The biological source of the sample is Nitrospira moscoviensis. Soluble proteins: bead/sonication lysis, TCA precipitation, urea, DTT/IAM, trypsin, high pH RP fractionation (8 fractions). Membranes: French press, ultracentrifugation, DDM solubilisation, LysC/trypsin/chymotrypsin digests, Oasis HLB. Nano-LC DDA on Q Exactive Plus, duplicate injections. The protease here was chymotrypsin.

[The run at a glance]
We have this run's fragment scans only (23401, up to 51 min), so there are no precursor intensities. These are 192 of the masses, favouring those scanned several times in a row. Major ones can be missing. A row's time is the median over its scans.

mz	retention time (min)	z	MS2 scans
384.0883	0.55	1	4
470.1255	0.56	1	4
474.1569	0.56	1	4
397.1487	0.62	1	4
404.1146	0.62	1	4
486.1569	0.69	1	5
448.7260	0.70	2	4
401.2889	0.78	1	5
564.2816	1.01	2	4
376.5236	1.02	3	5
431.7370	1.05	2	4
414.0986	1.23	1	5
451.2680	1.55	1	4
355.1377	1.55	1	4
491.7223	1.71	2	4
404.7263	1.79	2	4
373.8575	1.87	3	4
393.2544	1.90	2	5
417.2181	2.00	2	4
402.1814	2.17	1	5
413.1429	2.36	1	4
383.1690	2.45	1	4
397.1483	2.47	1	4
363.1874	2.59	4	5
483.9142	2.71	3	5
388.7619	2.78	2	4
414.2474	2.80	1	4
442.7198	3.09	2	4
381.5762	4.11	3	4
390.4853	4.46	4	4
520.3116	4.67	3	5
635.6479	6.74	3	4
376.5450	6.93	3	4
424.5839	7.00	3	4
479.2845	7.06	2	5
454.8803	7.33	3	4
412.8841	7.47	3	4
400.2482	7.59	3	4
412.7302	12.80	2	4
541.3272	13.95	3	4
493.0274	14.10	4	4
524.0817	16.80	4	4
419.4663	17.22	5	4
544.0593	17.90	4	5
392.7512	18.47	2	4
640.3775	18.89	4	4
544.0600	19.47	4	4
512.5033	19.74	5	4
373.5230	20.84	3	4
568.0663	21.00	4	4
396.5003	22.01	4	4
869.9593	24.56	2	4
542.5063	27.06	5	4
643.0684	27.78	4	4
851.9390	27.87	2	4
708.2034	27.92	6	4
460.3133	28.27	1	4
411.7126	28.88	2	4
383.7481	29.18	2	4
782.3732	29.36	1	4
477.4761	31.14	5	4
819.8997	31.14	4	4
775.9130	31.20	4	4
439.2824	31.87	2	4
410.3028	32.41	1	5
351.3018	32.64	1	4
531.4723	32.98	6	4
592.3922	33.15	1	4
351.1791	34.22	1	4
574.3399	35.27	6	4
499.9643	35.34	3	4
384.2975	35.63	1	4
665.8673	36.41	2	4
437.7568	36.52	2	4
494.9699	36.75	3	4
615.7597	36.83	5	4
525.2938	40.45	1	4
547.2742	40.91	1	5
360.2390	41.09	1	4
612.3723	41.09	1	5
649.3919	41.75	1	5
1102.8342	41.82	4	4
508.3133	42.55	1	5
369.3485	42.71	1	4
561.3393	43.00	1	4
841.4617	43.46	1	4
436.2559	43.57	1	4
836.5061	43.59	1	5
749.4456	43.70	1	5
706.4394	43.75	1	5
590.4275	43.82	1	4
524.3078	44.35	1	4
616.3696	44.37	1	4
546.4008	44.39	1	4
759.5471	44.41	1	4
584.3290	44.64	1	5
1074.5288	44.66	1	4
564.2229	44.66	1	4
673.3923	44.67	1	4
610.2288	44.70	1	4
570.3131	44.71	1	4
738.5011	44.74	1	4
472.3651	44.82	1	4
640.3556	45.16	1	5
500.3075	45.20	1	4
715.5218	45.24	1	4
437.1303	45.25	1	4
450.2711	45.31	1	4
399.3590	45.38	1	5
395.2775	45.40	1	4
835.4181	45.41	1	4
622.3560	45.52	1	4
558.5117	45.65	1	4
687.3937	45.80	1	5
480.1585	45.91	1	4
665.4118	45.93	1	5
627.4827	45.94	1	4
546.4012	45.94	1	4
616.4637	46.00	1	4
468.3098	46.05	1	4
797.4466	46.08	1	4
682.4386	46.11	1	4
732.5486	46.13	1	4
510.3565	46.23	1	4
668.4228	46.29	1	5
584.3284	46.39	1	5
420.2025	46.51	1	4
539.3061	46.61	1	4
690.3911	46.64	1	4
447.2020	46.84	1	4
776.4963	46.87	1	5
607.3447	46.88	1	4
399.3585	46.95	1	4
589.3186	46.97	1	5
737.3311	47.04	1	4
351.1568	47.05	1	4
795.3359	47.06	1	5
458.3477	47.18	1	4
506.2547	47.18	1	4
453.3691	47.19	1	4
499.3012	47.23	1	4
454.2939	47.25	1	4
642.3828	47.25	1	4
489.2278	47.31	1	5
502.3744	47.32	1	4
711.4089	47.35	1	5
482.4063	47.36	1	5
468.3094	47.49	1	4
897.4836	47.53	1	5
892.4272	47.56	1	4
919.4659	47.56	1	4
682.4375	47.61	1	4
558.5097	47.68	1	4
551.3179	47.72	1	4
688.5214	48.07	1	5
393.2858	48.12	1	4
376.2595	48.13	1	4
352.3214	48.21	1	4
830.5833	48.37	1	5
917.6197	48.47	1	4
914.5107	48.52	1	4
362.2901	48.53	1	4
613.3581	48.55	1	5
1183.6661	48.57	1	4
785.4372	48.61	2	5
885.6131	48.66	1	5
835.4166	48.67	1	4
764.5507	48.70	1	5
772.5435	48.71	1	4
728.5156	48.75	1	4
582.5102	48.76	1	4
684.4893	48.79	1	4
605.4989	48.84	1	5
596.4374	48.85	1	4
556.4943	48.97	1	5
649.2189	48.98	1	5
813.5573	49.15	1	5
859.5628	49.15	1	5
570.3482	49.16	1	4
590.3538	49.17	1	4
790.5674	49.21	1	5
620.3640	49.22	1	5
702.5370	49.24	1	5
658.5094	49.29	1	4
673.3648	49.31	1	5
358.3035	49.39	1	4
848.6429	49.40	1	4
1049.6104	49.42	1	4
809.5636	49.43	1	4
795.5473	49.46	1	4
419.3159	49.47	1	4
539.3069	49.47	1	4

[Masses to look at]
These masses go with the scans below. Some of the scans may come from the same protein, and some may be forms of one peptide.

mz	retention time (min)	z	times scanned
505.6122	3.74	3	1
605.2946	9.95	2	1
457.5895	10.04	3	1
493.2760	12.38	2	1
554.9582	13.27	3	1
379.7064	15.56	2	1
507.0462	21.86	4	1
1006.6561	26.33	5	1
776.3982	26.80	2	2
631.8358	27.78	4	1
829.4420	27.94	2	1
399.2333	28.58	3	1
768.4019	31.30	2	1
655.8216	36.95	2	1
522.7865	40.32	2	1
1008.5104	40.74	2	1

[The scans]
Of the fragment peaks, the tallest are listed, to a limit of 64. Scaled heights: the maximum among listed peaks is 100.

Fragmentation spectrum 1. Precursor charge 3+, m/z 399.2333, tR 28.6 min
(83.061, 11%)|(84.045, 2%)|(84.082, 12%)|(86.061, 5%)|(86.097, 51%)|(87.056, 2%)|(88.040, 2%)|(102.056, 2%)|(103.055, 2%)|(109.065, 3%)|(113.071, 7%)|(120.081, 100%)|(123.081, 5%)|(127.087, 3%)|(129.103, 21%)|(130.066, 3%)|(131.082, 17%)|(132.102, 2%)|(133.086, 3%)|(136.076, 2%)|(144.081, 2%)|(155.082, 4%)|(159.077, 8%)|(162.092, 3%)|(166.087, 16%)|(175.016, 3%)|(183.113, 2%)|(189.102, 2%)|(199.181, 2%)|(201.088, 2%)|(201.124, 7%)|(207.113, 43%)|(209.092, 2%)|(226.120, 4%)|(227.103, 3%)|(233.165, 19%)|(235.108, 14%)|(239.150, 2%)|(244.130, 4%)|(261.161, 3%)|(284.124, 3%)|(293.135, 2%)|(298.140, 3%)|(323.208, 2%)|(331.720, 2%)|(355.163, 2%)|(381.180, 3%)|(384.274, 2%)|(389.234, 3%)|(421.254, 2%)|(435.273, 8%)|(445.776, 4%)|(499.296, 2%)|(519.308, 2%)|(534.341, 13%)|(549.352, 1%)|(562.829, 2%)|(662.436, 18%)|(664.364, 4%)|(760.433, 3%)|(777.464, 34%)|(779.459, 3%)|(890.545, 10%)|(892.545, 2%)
First choice: ASFIDKVRFL
ID confidence: firm, 99%
Lower-ranked matches: n/a
Fragment matches:
* 84.08 = immonium K-NH3
* 86.10 = immonium L/I
* 88.04 = immonium D
* 120.08 = immonium F
* 131.08 = a2
* 132.10 = y1
* 159.08 = b2
* 207.11 = int SF-CO
* 235.11 = int SF
* 244.13 = int DK
* 261.16 = y2-H2O
* 323.21 = y5-NH3++
* 331.72 = y5++
* 384.27 = int KVR
* 389.23 = y6++
* 435.27 = y3
* 445.78 = y7++
* 499.30 = int DKVR
* 519.31 = y8++
* 534.34 = y4
* 562.83 = y9++
* 662.44 = y5
* 760.43 = y6-NH3
* 777.46 = y6
* 890.55 = y7

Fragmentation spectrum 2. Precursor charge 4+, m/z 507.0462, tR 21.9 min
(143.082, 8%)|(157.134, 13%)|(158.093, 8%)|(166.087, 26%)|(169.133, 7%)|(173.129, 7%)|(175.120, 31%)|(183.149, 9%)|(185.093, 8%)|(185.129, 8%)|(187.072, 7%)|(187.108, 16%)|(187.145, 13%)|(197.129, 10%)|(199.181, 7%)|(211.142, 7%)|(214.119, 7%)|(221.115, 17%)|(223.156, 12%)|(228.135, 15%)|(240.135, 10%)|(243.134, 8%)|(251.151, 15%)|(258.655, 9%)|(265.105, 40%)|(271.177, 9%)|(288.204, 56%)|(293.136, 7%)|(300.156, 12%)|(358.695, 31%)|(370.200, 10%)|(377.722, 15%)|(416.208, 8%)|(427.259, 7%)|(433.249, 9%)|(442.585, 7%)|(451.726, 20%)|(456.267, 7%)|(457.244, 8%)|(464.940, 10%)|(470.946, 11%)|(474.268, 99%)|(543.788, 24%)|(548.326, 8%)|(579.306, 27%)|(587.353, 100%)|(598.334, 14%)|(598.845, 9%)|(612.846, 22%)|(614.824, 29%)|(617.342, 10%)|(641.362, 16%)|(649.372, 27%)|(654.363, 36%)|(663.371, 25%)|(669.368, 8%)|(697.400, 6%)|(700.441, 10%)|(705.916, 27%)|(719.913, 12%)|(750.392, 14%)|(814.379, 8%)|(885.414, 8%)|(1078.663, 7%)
First choice: RVAVGDRVKGGETILGELR
ID confidence: firm, 99%
Lower-ranked matches: n/a
Fragment matches:
* 158.09 = y1-NH3
* 175.12 = y1
* 187.07 = int GE
* 228.14 = int AVG
* 243.13 = int EL
* 271.18 = y2-NH3
* 288.20 = y2
* 300.16 = int LGE
* 377.72 = b7++
* 427.26 = b8++
* 442.59 = b13+++
* 457.24 = y4-NH3
* 474.27 = y4
* 548.33 = b11++
* 587.35 = y5
* 598.33 = b6
* 612.85 = b12++
* 654.36 = b13-H2O++
* 663.37 = b13++
* 700.44 = y6
* 705.92 = y13-NH3++
* 719.91 = b14++

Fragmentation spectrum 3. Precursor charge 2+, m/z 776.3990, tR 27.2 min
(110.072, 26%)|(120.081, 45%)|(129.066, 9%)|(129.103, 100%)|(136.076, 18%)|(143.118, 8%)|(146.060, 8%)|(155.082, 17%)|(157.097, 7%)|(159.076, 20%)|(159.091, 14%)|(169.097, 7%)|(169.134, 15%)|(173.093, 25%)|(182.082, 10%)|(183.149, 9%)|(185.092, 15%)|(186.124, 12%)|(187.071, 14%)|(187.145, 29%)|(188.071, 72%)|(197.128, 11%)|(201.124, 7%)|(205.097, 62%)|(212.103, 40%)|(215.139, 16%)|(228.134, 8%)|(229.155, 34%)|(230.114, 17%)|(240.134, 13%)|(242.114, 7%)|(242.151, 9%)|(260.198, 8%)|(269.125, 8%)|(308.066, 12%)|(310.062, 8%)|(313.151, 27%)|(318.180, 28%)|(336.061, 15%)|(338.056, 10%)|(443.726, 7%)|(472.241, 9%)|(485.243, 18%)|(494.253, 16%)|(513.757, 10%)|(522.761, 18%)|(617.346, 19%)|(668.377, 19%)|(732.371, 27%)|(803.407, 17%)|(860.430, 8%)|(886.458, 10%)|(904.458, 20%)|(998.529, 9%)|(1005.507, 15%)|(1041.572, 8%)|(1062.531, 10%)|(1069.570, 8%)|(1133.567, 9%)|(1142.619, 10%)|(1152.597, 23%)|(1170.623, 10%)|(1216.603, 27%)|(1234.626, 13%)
First choice: TM(+15.99)RLVDATTGATIW
ID confidence: firm, 99%
Lower-ranked matches: n/a
Fragment matches:
* 159.09 = immonium W
* 185.09 = b2-CH4SO
* 205.10 = y1
* 212.10 = int TGA-H2O
* 230.11 = int TGA
* 318.18 = y2
* 443.73 = b8-H2O++
* 494.25 = b9-H2O++
* 522.76 = b10-H2O++
* 617.35 = b5
* 668.38 = b6-CH4SO
* 732.37 = b6
* 803.41 = b7
* 886.46 = b8-H2O
* 904.46 = b8
* 998.53 = b10-CH4SO
* 1005.51 = b9
* 1062.53 = b10
* 1069.57 = b11-CH4SO
* 1133.57 = b11
* 1170.62 = b12-CH4SO
* 1216.60 = b12-H2O
* 1234.63 = b12

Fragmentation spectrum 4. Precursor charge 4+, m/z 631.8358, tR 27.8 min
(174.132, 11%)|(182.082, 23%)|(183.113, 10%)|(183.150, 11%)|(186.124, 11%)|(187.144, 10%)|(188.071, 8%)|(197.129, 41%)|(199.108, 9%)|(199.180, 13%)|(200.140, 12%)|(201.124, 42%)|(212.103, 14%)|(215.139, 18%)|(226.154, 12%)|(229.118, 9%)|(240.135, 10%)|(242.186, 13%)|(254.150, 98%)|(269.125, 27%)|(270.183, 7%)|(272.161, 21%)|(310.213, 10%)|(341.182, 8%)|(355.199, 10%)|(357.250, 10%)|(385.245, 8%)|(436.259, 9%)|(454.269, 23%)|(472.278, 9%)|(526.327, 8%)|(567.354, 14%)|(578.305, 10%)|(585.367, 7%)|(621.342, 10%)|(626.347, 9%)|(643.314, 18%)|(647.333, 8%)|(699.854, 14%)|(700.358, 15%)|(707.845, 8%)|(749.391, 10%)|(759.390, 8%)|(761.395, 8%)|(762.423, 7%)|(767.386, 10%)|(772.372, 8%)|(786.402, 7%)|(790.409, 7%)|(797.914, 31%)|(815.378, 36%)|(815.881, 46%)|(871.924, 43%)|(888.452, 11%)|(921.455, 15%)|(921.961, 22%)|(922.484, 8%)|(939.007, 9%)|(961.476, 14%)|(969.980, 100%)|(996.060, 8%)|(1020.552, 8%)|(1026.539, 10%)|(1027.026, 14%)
First choice: TVGTLIPVISEEESRAKRPDYY with an M+1 precursor
ID confidence: good, 90%
Lower-ranked matches: n/a
Fragment matches:
* 182.08 = y1
* 183.11 = b2-H2O
* 201.12 = b2
* 240.14 = b3-H2O
* 254.15 = int GTL-H2O
* 272.16 = int GTL
* 310.21 = int IPV
* 341.18 = b4-H2O
* 385.25 = int GTLI
* 454.27 = b5-H2O
* 472.28 = b5
* 567.35 = b6-H2O
* 578.31 = y9++
* 585.37 = b6
* 797.91 = b15-NH3++
* 815.38 = y13++
* 815.88 = y13++ iso1
* 871.92 = y14++
* 921.46 = y15++
* 921.96 = y15++ iso1
* 961.48 = y16-NH3++
* 969.98 = y16++
* 1026.54 = y17++

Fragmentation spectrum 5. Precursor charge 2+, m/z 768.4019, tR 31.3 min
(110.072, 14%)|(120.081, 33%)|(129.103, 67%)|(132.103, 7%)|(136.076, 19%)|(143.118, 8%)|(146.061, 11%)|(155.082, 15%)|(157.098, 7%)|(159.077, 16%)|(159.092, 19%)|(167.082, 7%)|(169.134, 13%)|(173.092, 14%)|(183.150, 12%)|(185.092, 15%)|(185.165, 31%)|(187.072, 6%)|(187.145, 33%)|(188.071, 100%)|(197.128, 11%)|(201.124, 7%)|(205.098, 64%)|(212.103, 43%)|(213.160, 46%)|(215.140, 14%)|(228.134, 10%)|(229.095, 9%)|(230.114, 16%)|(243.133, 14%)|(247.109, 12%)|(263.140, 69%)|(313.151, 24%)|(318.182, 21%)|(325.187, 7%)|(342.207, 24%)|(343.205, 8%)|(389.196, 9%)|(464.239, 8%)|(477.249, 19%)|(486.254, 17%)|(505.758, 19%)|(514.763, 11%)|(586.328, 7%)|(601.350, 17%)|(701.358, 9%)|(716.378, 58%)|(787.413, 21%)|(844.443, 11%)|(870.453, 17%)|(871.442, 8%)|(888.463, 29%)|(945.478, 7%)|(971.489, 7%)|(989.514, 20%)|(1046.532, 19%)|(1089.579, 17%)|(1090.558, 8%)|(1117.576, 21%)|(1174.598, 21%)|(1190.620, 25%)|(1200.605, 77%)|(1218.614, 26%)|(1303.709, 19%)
Relative to scan 3, the neutral mass is about 15.99 Da lighter. Shared peaks include scan 3's y1 and y2. Moved by the same mass: scan 3's b5 to 601.35, b6 to 716.38, b7 to 787.41, b8 to 888.46, b9 to 989.51.
First choice: TMRLVDATTGATIW
ID confidence: firm, 99%
Lower-ranked matches: n/a
Fragment matches:
* 159.09 = immonium W
* 205.10 = y1
* 212.10 = int TGA-H2O
* 230.11 = int TGA
* 318.18 = y2
* 389.20 = b3
* 486.25 = b9-H2O++
* 514.76 = b10-H2O++
* 601.35 = b5
* 716.38 = b6
* 787.41 = b7
* 870.45 = b8-H2O
* 871.44 = b8-NH3
* 888.46 = b8
* 989.51 = b9
* 1046.53 = b10
* 1089.58 = a11
* 1117.58 = b11
* 1190.62 = a12
* 1200.61 = b12-H2O
* 1218.61 = b12
* 1303.71 = y12

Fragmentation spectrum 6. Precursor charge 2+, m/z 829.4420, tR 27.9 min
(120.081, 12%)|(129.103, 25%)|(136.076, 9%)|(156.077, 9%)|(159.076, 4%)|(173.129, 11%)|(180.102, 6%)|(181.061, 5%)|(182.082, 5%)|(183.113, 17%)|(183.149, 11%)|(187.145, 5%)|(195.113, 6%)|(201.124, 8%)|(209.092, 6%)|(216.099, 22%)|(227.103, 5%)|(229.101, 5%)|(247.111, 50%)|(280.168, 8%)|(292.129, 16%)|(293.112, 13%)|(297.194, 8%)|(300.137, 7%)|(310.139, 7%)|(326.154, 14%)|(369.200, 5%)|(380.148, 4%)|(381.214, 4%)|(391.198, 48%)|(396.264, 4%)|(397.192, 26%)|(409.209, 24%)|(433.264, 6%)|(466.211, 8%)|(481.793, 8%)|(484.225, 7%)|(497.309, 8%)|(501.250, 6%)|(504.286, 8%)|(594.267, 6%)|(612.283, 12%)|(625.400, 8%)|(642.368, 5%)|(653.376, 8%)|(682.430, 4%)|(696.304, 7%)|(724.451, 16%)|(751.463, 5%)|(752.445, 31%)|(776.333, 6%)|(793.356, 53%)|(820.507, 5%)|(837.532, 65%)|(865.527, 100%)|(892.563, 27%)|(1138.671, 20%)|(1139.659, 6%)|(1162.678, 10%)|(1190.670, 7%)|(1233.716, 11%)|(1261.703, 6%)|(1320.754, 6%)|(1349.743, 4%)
First choice: RPQSIAVLPPMASQY
ID confidence: firm, 99%
Lower-ranked matches: n/a
Fragment matches:
* 136.08 = immonium Y
* 182.08 = y1
* 292.13 = y2-H2O
* 293.11 = y2-NH3
* 300.14 = int PMA
* 310.14 = y2
* 326.15 = int PPM
* 380.15 = y3-NH3
* 397.19 = int PPMA
* 433.26 = b8++
* 481.79 = b9++
* 484.23 = int PPMAS
* 612.28 = int PPMASQ
* 653.38 = b6
* 696.30 = y6
* 724.45 = a7
* 752.45 = b7
* 776.33 = y7-NH3
* 793.36 = y7
* 837.53 = a8
* 865.53 = b8
* 1162.68 = a11
* 1190.67 = b11
* 1233.72 = a12
* 1261.70 = b12

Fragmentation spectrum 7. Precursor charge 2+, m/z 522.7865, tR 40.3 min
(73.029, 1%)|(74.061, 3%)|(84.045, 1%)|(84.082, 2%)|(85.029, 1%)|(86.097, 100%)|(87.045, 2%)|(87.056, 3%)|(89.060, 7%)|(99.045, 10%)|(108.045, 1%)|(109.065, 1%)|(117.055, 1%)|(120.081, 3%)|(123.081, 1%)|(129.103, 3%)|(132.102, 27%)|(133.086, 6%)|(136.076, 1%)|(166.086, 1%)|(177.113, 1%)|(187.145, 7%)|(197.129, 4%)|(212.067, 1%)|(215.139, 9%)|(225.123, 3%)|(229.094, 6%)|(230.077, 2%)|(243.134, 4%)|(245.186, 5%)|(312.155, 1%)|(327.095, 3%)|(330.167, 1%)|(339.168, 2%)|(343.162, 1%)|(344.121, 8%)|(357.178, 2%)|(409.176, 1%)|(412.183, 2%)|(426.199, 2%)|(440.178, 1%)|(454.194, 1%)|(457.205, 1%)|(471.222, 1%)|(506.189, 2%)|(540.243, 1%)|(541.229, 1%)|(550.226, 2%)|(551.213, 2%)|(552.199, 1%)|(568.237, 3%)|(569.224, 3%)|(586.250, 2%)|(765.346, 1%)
First choice: not identified

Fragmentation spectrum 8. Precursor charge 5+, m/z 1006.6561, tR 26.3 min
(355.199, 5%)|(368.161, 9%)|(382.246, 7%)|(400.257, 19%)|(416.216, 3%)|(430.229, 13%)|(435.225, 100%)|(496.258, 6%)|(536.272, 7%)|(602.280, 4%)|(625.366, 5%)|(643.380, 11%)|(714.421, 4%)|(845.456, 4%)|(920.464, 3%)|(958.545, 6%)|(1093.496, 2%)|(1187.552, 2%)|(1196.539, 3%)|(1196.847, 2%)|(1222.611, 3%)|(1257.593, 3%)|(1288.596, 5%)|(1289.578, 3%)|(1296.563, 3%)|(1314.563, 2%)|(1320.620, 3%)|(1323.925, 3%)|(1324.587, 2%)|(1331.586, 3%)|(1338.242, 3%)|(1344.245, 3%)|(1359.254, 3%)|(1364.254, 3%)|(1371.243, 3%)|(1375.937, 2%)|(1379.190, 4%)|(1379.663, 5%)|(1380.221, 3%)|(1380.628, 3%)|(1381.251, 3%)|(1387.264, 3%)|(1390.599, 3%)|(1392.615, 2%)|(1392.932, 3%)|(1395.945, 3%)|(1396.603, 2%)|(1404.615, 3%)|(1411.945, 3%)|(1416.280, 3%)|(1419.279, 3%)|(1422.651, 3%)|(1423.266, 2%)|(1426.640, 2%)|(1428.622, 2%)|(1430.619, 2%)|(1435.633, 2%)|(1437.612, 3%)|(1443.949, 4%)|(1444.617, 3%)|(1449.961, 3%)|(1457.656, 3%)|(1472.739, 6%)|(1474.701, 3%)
First choice: unidentified

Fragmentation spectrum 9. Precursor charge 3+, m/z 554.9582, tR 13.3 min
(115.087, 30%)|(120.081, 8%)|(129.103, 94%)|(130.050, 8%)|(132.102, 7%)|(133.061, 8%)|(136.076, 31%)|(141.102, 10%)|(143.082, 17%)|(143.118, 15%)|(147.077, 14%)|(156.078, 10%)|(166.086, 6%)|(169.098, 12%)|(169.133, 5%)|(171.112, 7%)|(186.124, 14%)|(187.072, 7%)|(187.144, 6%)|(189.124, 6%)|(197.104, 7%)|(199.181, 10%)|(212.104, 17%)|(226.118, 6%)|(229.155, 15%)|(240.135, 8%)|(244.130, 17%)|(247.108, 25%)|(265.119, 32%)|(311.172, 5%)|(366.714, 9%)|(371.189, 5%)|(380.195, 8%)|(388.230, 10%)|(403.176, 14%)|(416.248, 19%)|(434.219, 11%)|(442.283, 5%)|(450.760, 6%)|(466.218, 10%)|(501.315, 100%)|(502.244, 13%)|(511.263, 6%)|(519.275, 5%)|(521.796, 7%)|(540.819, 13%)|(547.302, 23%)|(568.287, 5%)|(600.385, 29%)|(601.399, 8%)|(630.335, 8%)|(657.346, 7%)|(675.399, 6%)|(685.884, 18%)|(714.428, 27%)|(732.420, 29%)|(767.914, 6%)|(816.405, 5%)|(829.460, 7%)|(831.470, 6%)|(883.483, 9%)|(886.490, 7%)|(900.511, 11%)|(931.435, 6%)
First choice: EYARKEGDNVGRVGL
ID confidence: firm, 99%
Lower-ranked matches: n/a
Fragment matches:
* 132.10 = y1
* 136.08 = immonium Y
* 171.11 = y2-H2O
* 189.12 = y2
* 265.12 = a2
* 380.20 = b6-H2O++
* 466.22 = b8-H2O++
* 501.32 = y5
* 502.24 = b4-H2O
* 600.39 = y6
* 630.34 = b5-H2O
* 685.88 = y13++
* 714.43 = y7
* 816.41 = b7-H2O
* 829.46 = y8
* 886.49 = y9
* 931.44 = b8-H2O

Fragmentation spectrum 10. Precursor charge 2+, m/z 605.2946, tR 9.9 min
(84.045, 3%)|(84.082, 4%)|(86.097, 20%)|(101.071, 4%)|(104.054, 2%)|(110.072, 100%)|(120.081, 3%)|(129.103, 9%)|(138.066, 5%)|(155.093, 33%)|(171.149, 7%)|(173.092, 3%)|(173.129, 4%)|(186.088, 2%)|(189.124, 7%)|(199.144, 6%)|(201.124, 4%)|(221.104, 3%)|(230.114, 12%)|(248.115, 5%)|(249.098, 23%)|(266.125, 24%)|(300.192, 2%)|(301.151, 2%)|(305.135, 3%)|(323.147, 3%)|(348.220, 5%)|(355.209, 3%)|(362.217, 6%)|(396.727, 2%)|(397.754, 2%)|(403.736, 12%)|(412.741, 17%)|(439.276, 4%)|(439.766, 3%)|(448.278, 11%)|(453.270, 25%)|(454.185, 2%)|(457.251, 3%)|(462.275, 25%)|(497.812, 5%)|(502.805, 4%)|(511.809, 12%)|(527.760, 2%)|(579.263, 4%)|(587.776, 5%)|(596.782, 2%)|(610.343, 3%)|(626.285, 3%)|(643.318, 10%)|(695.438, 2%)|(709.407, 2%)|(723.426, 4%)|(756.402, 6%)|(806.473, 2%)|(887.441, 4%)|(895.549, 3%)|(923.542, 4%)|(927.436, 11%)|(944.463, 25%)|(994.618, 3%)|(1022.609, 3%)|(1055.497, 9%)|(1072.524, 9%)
First choice: HQGMLGERAPN
ID confidence: good, 90%
Lower-ranked matches: n/a
Fragment matches:
* 84.05 = immonium E-H2O
* 86.10 = immonium L/I
* 101.07 = immonium Q
* 104.05 = immonium M
* 110.07 = immonium H
* 186.09 = int QG
* 230.11 = y2
* 248.12 = b2-H2O
* 249.10 = b2-NH3
* 266.13 = b2
* 301.15 = y3
* 305.14 = b3-H2O
* 323.15 = b3
* 454.19 = b4
* 457.25 = y4
* 527.76 = y10-H2O++
* 596.78 = prec-NH3++
* 626.29 = y6-NH3
* 643.32 = y6
* 756.40 = y7
* 887.44 = y8
* 927.44 = y9-NH3
* 944.46 = y9
* 1055.50 = y10-NH3
* 1072.52 = y10

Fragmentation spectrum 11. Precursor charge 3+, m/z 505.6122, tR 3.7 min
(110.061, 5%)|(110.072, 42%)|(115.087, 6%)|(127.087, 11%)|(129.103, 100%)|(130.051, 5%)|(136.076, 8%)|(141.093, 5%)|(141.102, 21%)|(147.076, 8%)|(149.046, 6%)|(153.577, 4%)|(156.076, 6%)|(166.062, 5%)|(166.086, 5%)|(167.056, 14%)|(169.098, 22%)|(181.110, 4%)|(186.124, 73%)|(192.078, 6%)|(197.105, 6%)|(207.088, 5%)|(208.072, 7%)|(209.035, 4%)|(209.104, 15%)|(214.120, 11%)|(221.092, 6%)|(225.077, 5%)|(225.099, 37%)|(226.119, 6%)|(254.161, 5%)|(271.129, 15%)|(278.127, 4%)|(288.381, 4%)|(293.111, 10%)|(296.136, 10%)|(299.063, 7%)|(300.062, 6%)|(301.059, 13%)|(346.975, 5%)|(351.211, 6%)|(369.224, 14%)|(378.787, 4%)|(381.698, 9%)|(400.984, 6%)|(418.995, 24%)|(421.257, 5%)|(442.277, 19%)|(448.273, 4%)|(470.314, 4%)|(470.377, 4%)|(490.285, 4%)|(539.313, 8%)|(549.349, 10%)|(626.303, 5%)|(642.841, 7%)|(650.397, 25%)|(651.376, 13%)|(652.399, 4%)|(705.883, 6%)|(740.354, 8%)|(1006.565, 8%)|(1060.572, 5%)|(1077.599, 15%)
First choice: NVSHANNKTKRVF
ID confidence: firm, 99%
Lower-ranked matches: n/a
Fragment matches:
* 110.07 = immonium H
* 166.09 = y1
* 186.12 = a2
* 214.12 = b2
* 278.13 = int SHA-H2O
* 296.14 = int SHA
* 421.26 = y3
* 539.31 = y9++
* 549.35 = y4
* 642.84 = y11-NH3++
* 650.40 = y5
* 1006.57 = y8
* 1060.57 = y9-NH3
* 1077.60 = y9

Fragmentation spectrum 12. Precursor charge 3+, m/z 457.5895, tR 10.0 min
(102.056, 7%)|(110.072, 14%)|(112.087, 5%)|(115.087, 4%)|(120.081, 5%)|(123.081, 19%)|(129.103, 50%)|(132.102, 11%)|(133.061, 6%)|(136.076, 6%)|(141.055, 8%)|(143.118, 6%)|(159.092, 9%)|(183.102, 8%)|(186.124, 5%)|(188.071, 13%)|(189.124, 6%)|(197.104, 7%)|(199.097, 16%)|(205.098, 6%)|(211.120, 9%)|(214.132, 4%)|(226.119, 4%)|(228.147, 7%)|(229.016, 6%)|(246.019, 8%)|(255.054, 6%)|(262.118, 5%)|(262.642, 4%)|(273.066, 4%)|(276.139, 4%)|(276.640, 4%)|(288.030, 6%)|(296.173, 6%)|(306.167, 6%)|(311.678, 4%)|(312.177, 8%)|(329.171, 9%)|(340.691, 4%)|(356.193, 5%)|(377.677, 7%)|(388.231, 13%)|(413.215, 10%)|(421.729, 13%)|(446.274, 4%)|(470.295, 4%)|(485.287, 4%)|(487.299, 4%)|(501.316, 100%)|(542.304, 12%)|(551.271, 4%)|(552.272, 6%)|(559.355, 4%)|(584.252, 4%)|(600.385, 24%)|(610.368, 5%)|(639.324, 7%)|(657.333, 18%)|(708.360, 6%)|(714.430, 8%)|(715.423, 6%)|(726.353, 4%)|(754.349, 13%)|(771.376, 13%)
Compared with scan 9, the neutral mass is about 292.11 Da lighter. Shared peaks include scan 9's y1, y2, y5, y6 and y7.
First choice: ARKEGDNVGRVGL
ID confidence: firm, 99%
Lower-ranked matches: n/a
Fragment matches:
* 102.06 = immonium E
* 112.09 = immonium R-NH3
* 132.10 = y1
* 189.12 = y2
* 211.12 = b2-NH3
* 214.13 = int GR
* 228.15 = b2
* 329.17 = b6++
* 377.68 = b7-NH3++
* 485.29 = b4
* 501.32 = y5
* 542.30 = b5
* 600.39 = y6
* 639.32 = b6-H2O
* 657.33 = b6
* 714.43 = y7
* 754.35 = b7-NH3
* 771.38 = b7

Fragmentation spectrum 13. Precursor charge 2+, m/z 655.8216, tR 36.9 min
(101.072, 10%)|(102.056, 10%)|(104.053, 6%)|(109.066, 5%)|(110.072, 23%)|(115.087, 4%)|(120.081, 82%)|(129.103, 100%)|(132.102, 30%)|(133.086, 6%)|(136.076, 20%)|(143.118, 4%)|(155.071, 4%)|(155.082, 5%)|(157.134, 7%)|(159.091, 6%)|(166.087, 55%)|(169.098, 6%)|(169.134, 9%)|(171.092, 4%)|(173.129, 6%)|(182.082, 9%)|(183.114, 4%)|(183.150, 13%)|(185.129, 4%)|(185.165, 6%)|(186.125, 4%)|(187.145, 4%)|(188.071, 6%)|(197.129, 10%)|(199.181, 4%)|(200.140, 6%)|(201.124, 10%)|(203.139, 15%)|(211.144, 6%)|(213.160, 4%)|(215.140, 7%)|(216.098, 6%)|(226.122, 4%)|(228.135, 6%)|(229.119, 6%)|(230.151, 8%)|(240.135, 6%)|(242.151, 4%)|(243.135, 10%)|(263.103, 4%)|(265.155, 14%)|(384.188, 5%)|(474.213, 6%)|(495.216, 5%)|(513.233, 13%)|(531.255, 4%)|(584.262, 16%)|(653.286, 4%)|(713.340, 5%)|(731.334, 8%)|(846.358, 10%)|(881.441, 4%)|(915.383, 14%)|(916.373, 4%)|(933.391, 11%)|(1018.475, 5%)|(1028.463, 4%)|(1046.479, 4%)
First choice: (-17.03)-QGSKEAFDSLVF
ID confidence: firm, 98%
Lower-ranked matches: n/a
Fragment matches:
* 101.07 = immonium Q
* 102.06 = immonium E
* 120.08 = immonium F
* 166.09 = y1
* 265.16 = y2
* 384.19 = b4
* 495.22 = b5-H2O
* 513.23 = b5
* 584.26 = b6
* 731.33 = b7
* 846.36 = b8
* 915.38 = b9-H2O
* 916.37 = b9-NH3
* 933.39 = b9
* 1028.46 = b10-H2O
* 1046.48 = b10

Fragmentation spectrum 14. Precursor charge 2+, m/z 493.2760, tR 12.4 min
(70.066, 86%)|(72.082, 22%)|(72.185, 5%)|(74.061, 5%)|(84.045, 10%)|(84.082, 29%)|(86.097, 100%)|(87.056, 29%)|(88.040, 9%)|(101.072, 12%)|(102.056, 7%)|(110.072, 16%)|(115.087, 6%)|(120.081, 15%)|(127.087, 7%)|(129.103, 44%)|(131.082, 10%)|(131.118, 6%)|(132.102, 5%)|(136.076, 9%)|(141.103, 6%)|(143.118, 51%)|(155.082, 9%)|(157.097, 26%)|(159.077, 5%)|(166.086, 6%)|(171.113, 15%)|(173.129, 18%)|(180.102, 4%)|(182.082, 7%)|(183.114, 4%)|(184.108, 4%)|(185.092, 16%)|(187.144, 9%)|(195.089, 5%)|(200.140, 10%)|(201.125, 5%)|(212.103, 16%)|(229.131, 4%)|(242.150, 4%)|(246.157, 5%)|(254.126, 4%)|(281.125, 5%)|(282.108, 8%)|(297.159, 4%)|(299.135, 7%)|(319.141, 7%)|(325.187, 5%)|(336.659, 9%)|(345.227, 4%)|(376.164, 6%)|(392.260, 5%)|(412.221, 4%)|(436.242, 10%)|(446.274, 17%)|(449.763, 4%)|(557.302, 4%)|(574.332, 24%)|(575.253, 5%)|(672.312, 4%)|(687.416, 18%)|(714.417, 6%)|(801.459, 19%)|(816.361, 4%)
First choice: SPNLQTVRA
ID confidence: firm, 99%
Lower-ranked matches: n/a
Fragment matches:
* 70.07 = immonium P
* 72.08 = immonium V
* 74.06 = immonium T
* 84.05 = immonium Q-NH3
* 86.10 = immonium L/I
* 87.06 = immonium N
* 101.07 = immonium Q
* 157.10 = a2
* 173.13 = int TV-CO
* 183.11 = int TV-H2O
* 184.11 = int PN-CO
* 185.09 = b2
* 201.13 = int TV
* 212.10 = int PN
* 229.13 = y2-NH3
* 242.15 = int LQ
* 246.16 = y2
* 281.13 = b3-H2O
* 282.11 = b3-NH3
* 299.14 = b3
* 325.19 = int PNL
* 345.23 = y3
* 412.22 = b4
* 446.27 = y4
* 449.76 = y8++
* 557.30 = y5-NH3
* 574.33 = y5
* 687.42 = y6
* 801.46 = y7

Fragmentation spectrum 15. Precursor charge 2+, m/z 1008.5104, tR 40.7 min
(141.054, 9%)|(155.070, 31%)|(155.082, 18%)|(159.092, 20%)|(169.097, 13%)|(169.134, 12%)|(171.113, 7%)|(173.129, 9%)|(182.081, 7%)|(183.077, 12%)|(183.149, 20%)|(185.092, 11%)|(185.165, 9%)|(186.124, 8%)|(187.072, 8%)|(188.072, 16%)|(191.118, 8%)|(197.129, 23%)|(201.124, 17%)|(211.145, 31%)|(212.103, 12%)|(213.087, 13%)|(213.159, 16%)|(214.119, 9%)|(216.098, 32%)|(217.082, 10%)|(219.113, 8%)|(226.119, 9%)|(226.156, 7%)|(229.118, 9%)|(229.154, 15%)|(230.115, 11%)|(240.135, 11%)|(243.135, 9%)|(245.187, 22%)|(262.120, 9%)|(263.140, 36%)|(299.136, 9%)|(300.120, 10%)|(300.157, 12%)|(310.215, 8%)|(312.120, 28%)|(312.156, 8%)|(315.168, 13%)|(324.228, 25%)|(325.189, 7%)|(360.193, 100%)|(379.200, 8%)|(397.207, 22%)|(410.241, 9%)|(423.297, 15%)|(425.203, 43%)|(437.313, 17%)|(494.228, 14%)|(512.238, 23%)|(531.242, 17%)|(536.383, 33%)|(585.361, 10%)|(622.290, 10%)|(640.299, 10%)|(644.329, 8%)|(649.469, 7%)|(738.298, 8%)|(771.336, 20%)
First choice: (-17.03)-QAELSQMQTQISETNVIL
ID confidence: good, 90%
Lower-ranked matches: n/a
Fragment matches:
* 155.08 = a2
* 183.08 = b2
* 245.19 = y2
* 312.12 = b3
* 397.21 = a4
* 425.20 = b4
* 494.23 = b5-H2O
* 512.24 = b5
* 622.29 = b6-H2O
* 640.30 = b6
* 771.34 = b7

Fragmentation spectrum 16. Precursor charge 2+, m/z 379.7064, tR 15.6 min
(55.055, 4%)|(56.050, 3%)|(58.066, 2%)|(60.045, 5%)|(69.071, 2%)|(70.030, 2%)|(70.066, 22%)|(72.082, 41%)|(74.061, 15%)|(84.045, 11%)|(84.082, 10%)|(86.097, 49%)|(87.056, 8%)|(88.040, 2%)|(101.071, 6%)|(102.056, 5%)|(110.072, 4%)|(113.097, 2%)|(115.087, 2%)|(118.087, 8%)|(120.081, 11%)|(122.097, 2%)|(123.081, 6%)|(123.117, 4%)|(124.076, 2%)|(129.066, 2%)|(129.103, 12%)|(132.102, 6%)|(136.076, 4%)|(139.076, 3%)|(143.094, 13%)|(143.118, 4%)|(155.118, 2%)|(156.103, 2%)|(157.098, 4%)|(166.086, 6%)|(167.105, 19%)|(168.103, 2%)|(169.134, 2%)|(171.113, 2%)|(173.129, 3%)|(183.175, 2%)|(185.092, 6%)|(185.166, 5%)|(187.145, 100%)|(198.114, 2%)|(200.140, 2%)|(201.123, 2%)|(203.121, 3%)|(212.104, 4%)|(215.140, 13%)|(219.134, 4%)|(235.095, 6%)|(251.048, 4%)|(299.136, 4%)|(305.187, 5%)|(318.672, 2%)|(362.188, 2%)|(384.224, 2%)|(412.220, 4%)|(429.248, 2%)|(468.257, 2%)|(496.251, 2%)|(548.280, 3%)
Compared with scan 14, this peptide measures about 227.14 Da lighter. The peaks in common include scan 14's b2, b3 and b4. Moved by the same mass: scan 14's y3 to 118.09 (y1 here), y4 to 219.13 (y2 here).
First choice: SPNLQTV
ID confidence: tentative, 55%
Lower-ranked matches: something unlisted, tentative, 45%
Fragment matches:
* 60.05 = a1
* 70.07 = immonium P
* 72.08 = immonium V
* 74.06 = immonium T
* 84.05 = immonium Q-NH3
* 86.10 = immonium L/I
* 87.06 = immonium N
* 101.07 = immonium Q
* 118.09 = y1
* 157.10 = a2
* 185.09 = b2
* 201.12 = y2-H2O
* 219.13 = y2
* 299.14 = b3
* 384.22 = a4
* 412.22 = b4

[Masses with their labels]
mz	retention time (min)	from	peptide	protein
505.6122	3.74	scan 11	NVSHANNKTKRVF	rpmB
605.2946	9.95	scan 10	HQGMLGERAPN	Putative dihem cytochrome c (A0A0K2GGR8)
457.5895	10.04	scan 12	ARKEGDNVGRVGL	Lipoprotein (A0A0K2GCM1)
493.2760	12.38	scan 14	SPNLQTVRA	rpmB
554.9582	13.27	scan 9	EYARKEGDNVGRVGL	Lipoprotein (A0A0K2GCM1)
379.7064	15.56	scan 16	SPNLQTV (uncertain)	rpmB, if the peptide is right
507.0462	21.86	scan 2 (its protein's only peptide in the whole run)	RVAVGDRVKGGETILGELR	psd (rests on one peptide)
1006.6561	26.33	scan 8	unassigned	-
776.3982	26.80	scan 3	TM(+15.99)RLVDATTGATIW	Lipoprotein (A0A0K2GCM1)
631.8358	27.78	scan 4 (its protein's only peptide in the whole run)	TVGTLIPVISEEESRAKRPDYY with an M+1 precursor	C-methyltransferase (A0A0K2GGB2) (rests on one peptide)
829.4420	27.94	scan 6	RPQSIAVLPPMASQY	Lipoprotein (A0A0K2GCM1)
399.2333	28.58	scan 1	ASFIDKVRFL	KRT1 of Homo sapiens (or a close relative), a contaminant
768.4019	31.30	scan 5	TMRLVDATTGATIW	Lipoprotein (A0A0K2GCM1)
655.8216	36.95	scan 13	(-17.03)-QGSKEAFDSLVF	Lipoprotein (A0A0K2GCM1)
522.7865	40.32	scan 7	unassigned	-
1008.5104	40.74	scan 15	(-17.03)-QAELSQMQTQISETNVIL	KRT1 of Homo sapiens (or a close relative), a contaminant

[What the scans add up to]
- Scans 1 and 15: 2 peptides of Keratin, type II cytoskeletal 1 (KRT1, P04264, Homo sapiens), a common contaminant. These scans cover residues 192-201 and 320-337 of its 644 residues.
- Scans 3, 5, 6, 9, 12 and 13: 5 peptides of Lipoprotein (NITMOv2_2289, A0A0K2GCM1). These scans cover residues 39-53, 88-99 and 136-164 of its 205 residues.
- Scans 11 and 14: 2 peptides of Large ribosomal subunit protein bL28 (rpmB, A0A0K2GBJ7). These scans cover residues 17-38 of its 63 residues. Scan 16 may belong here too.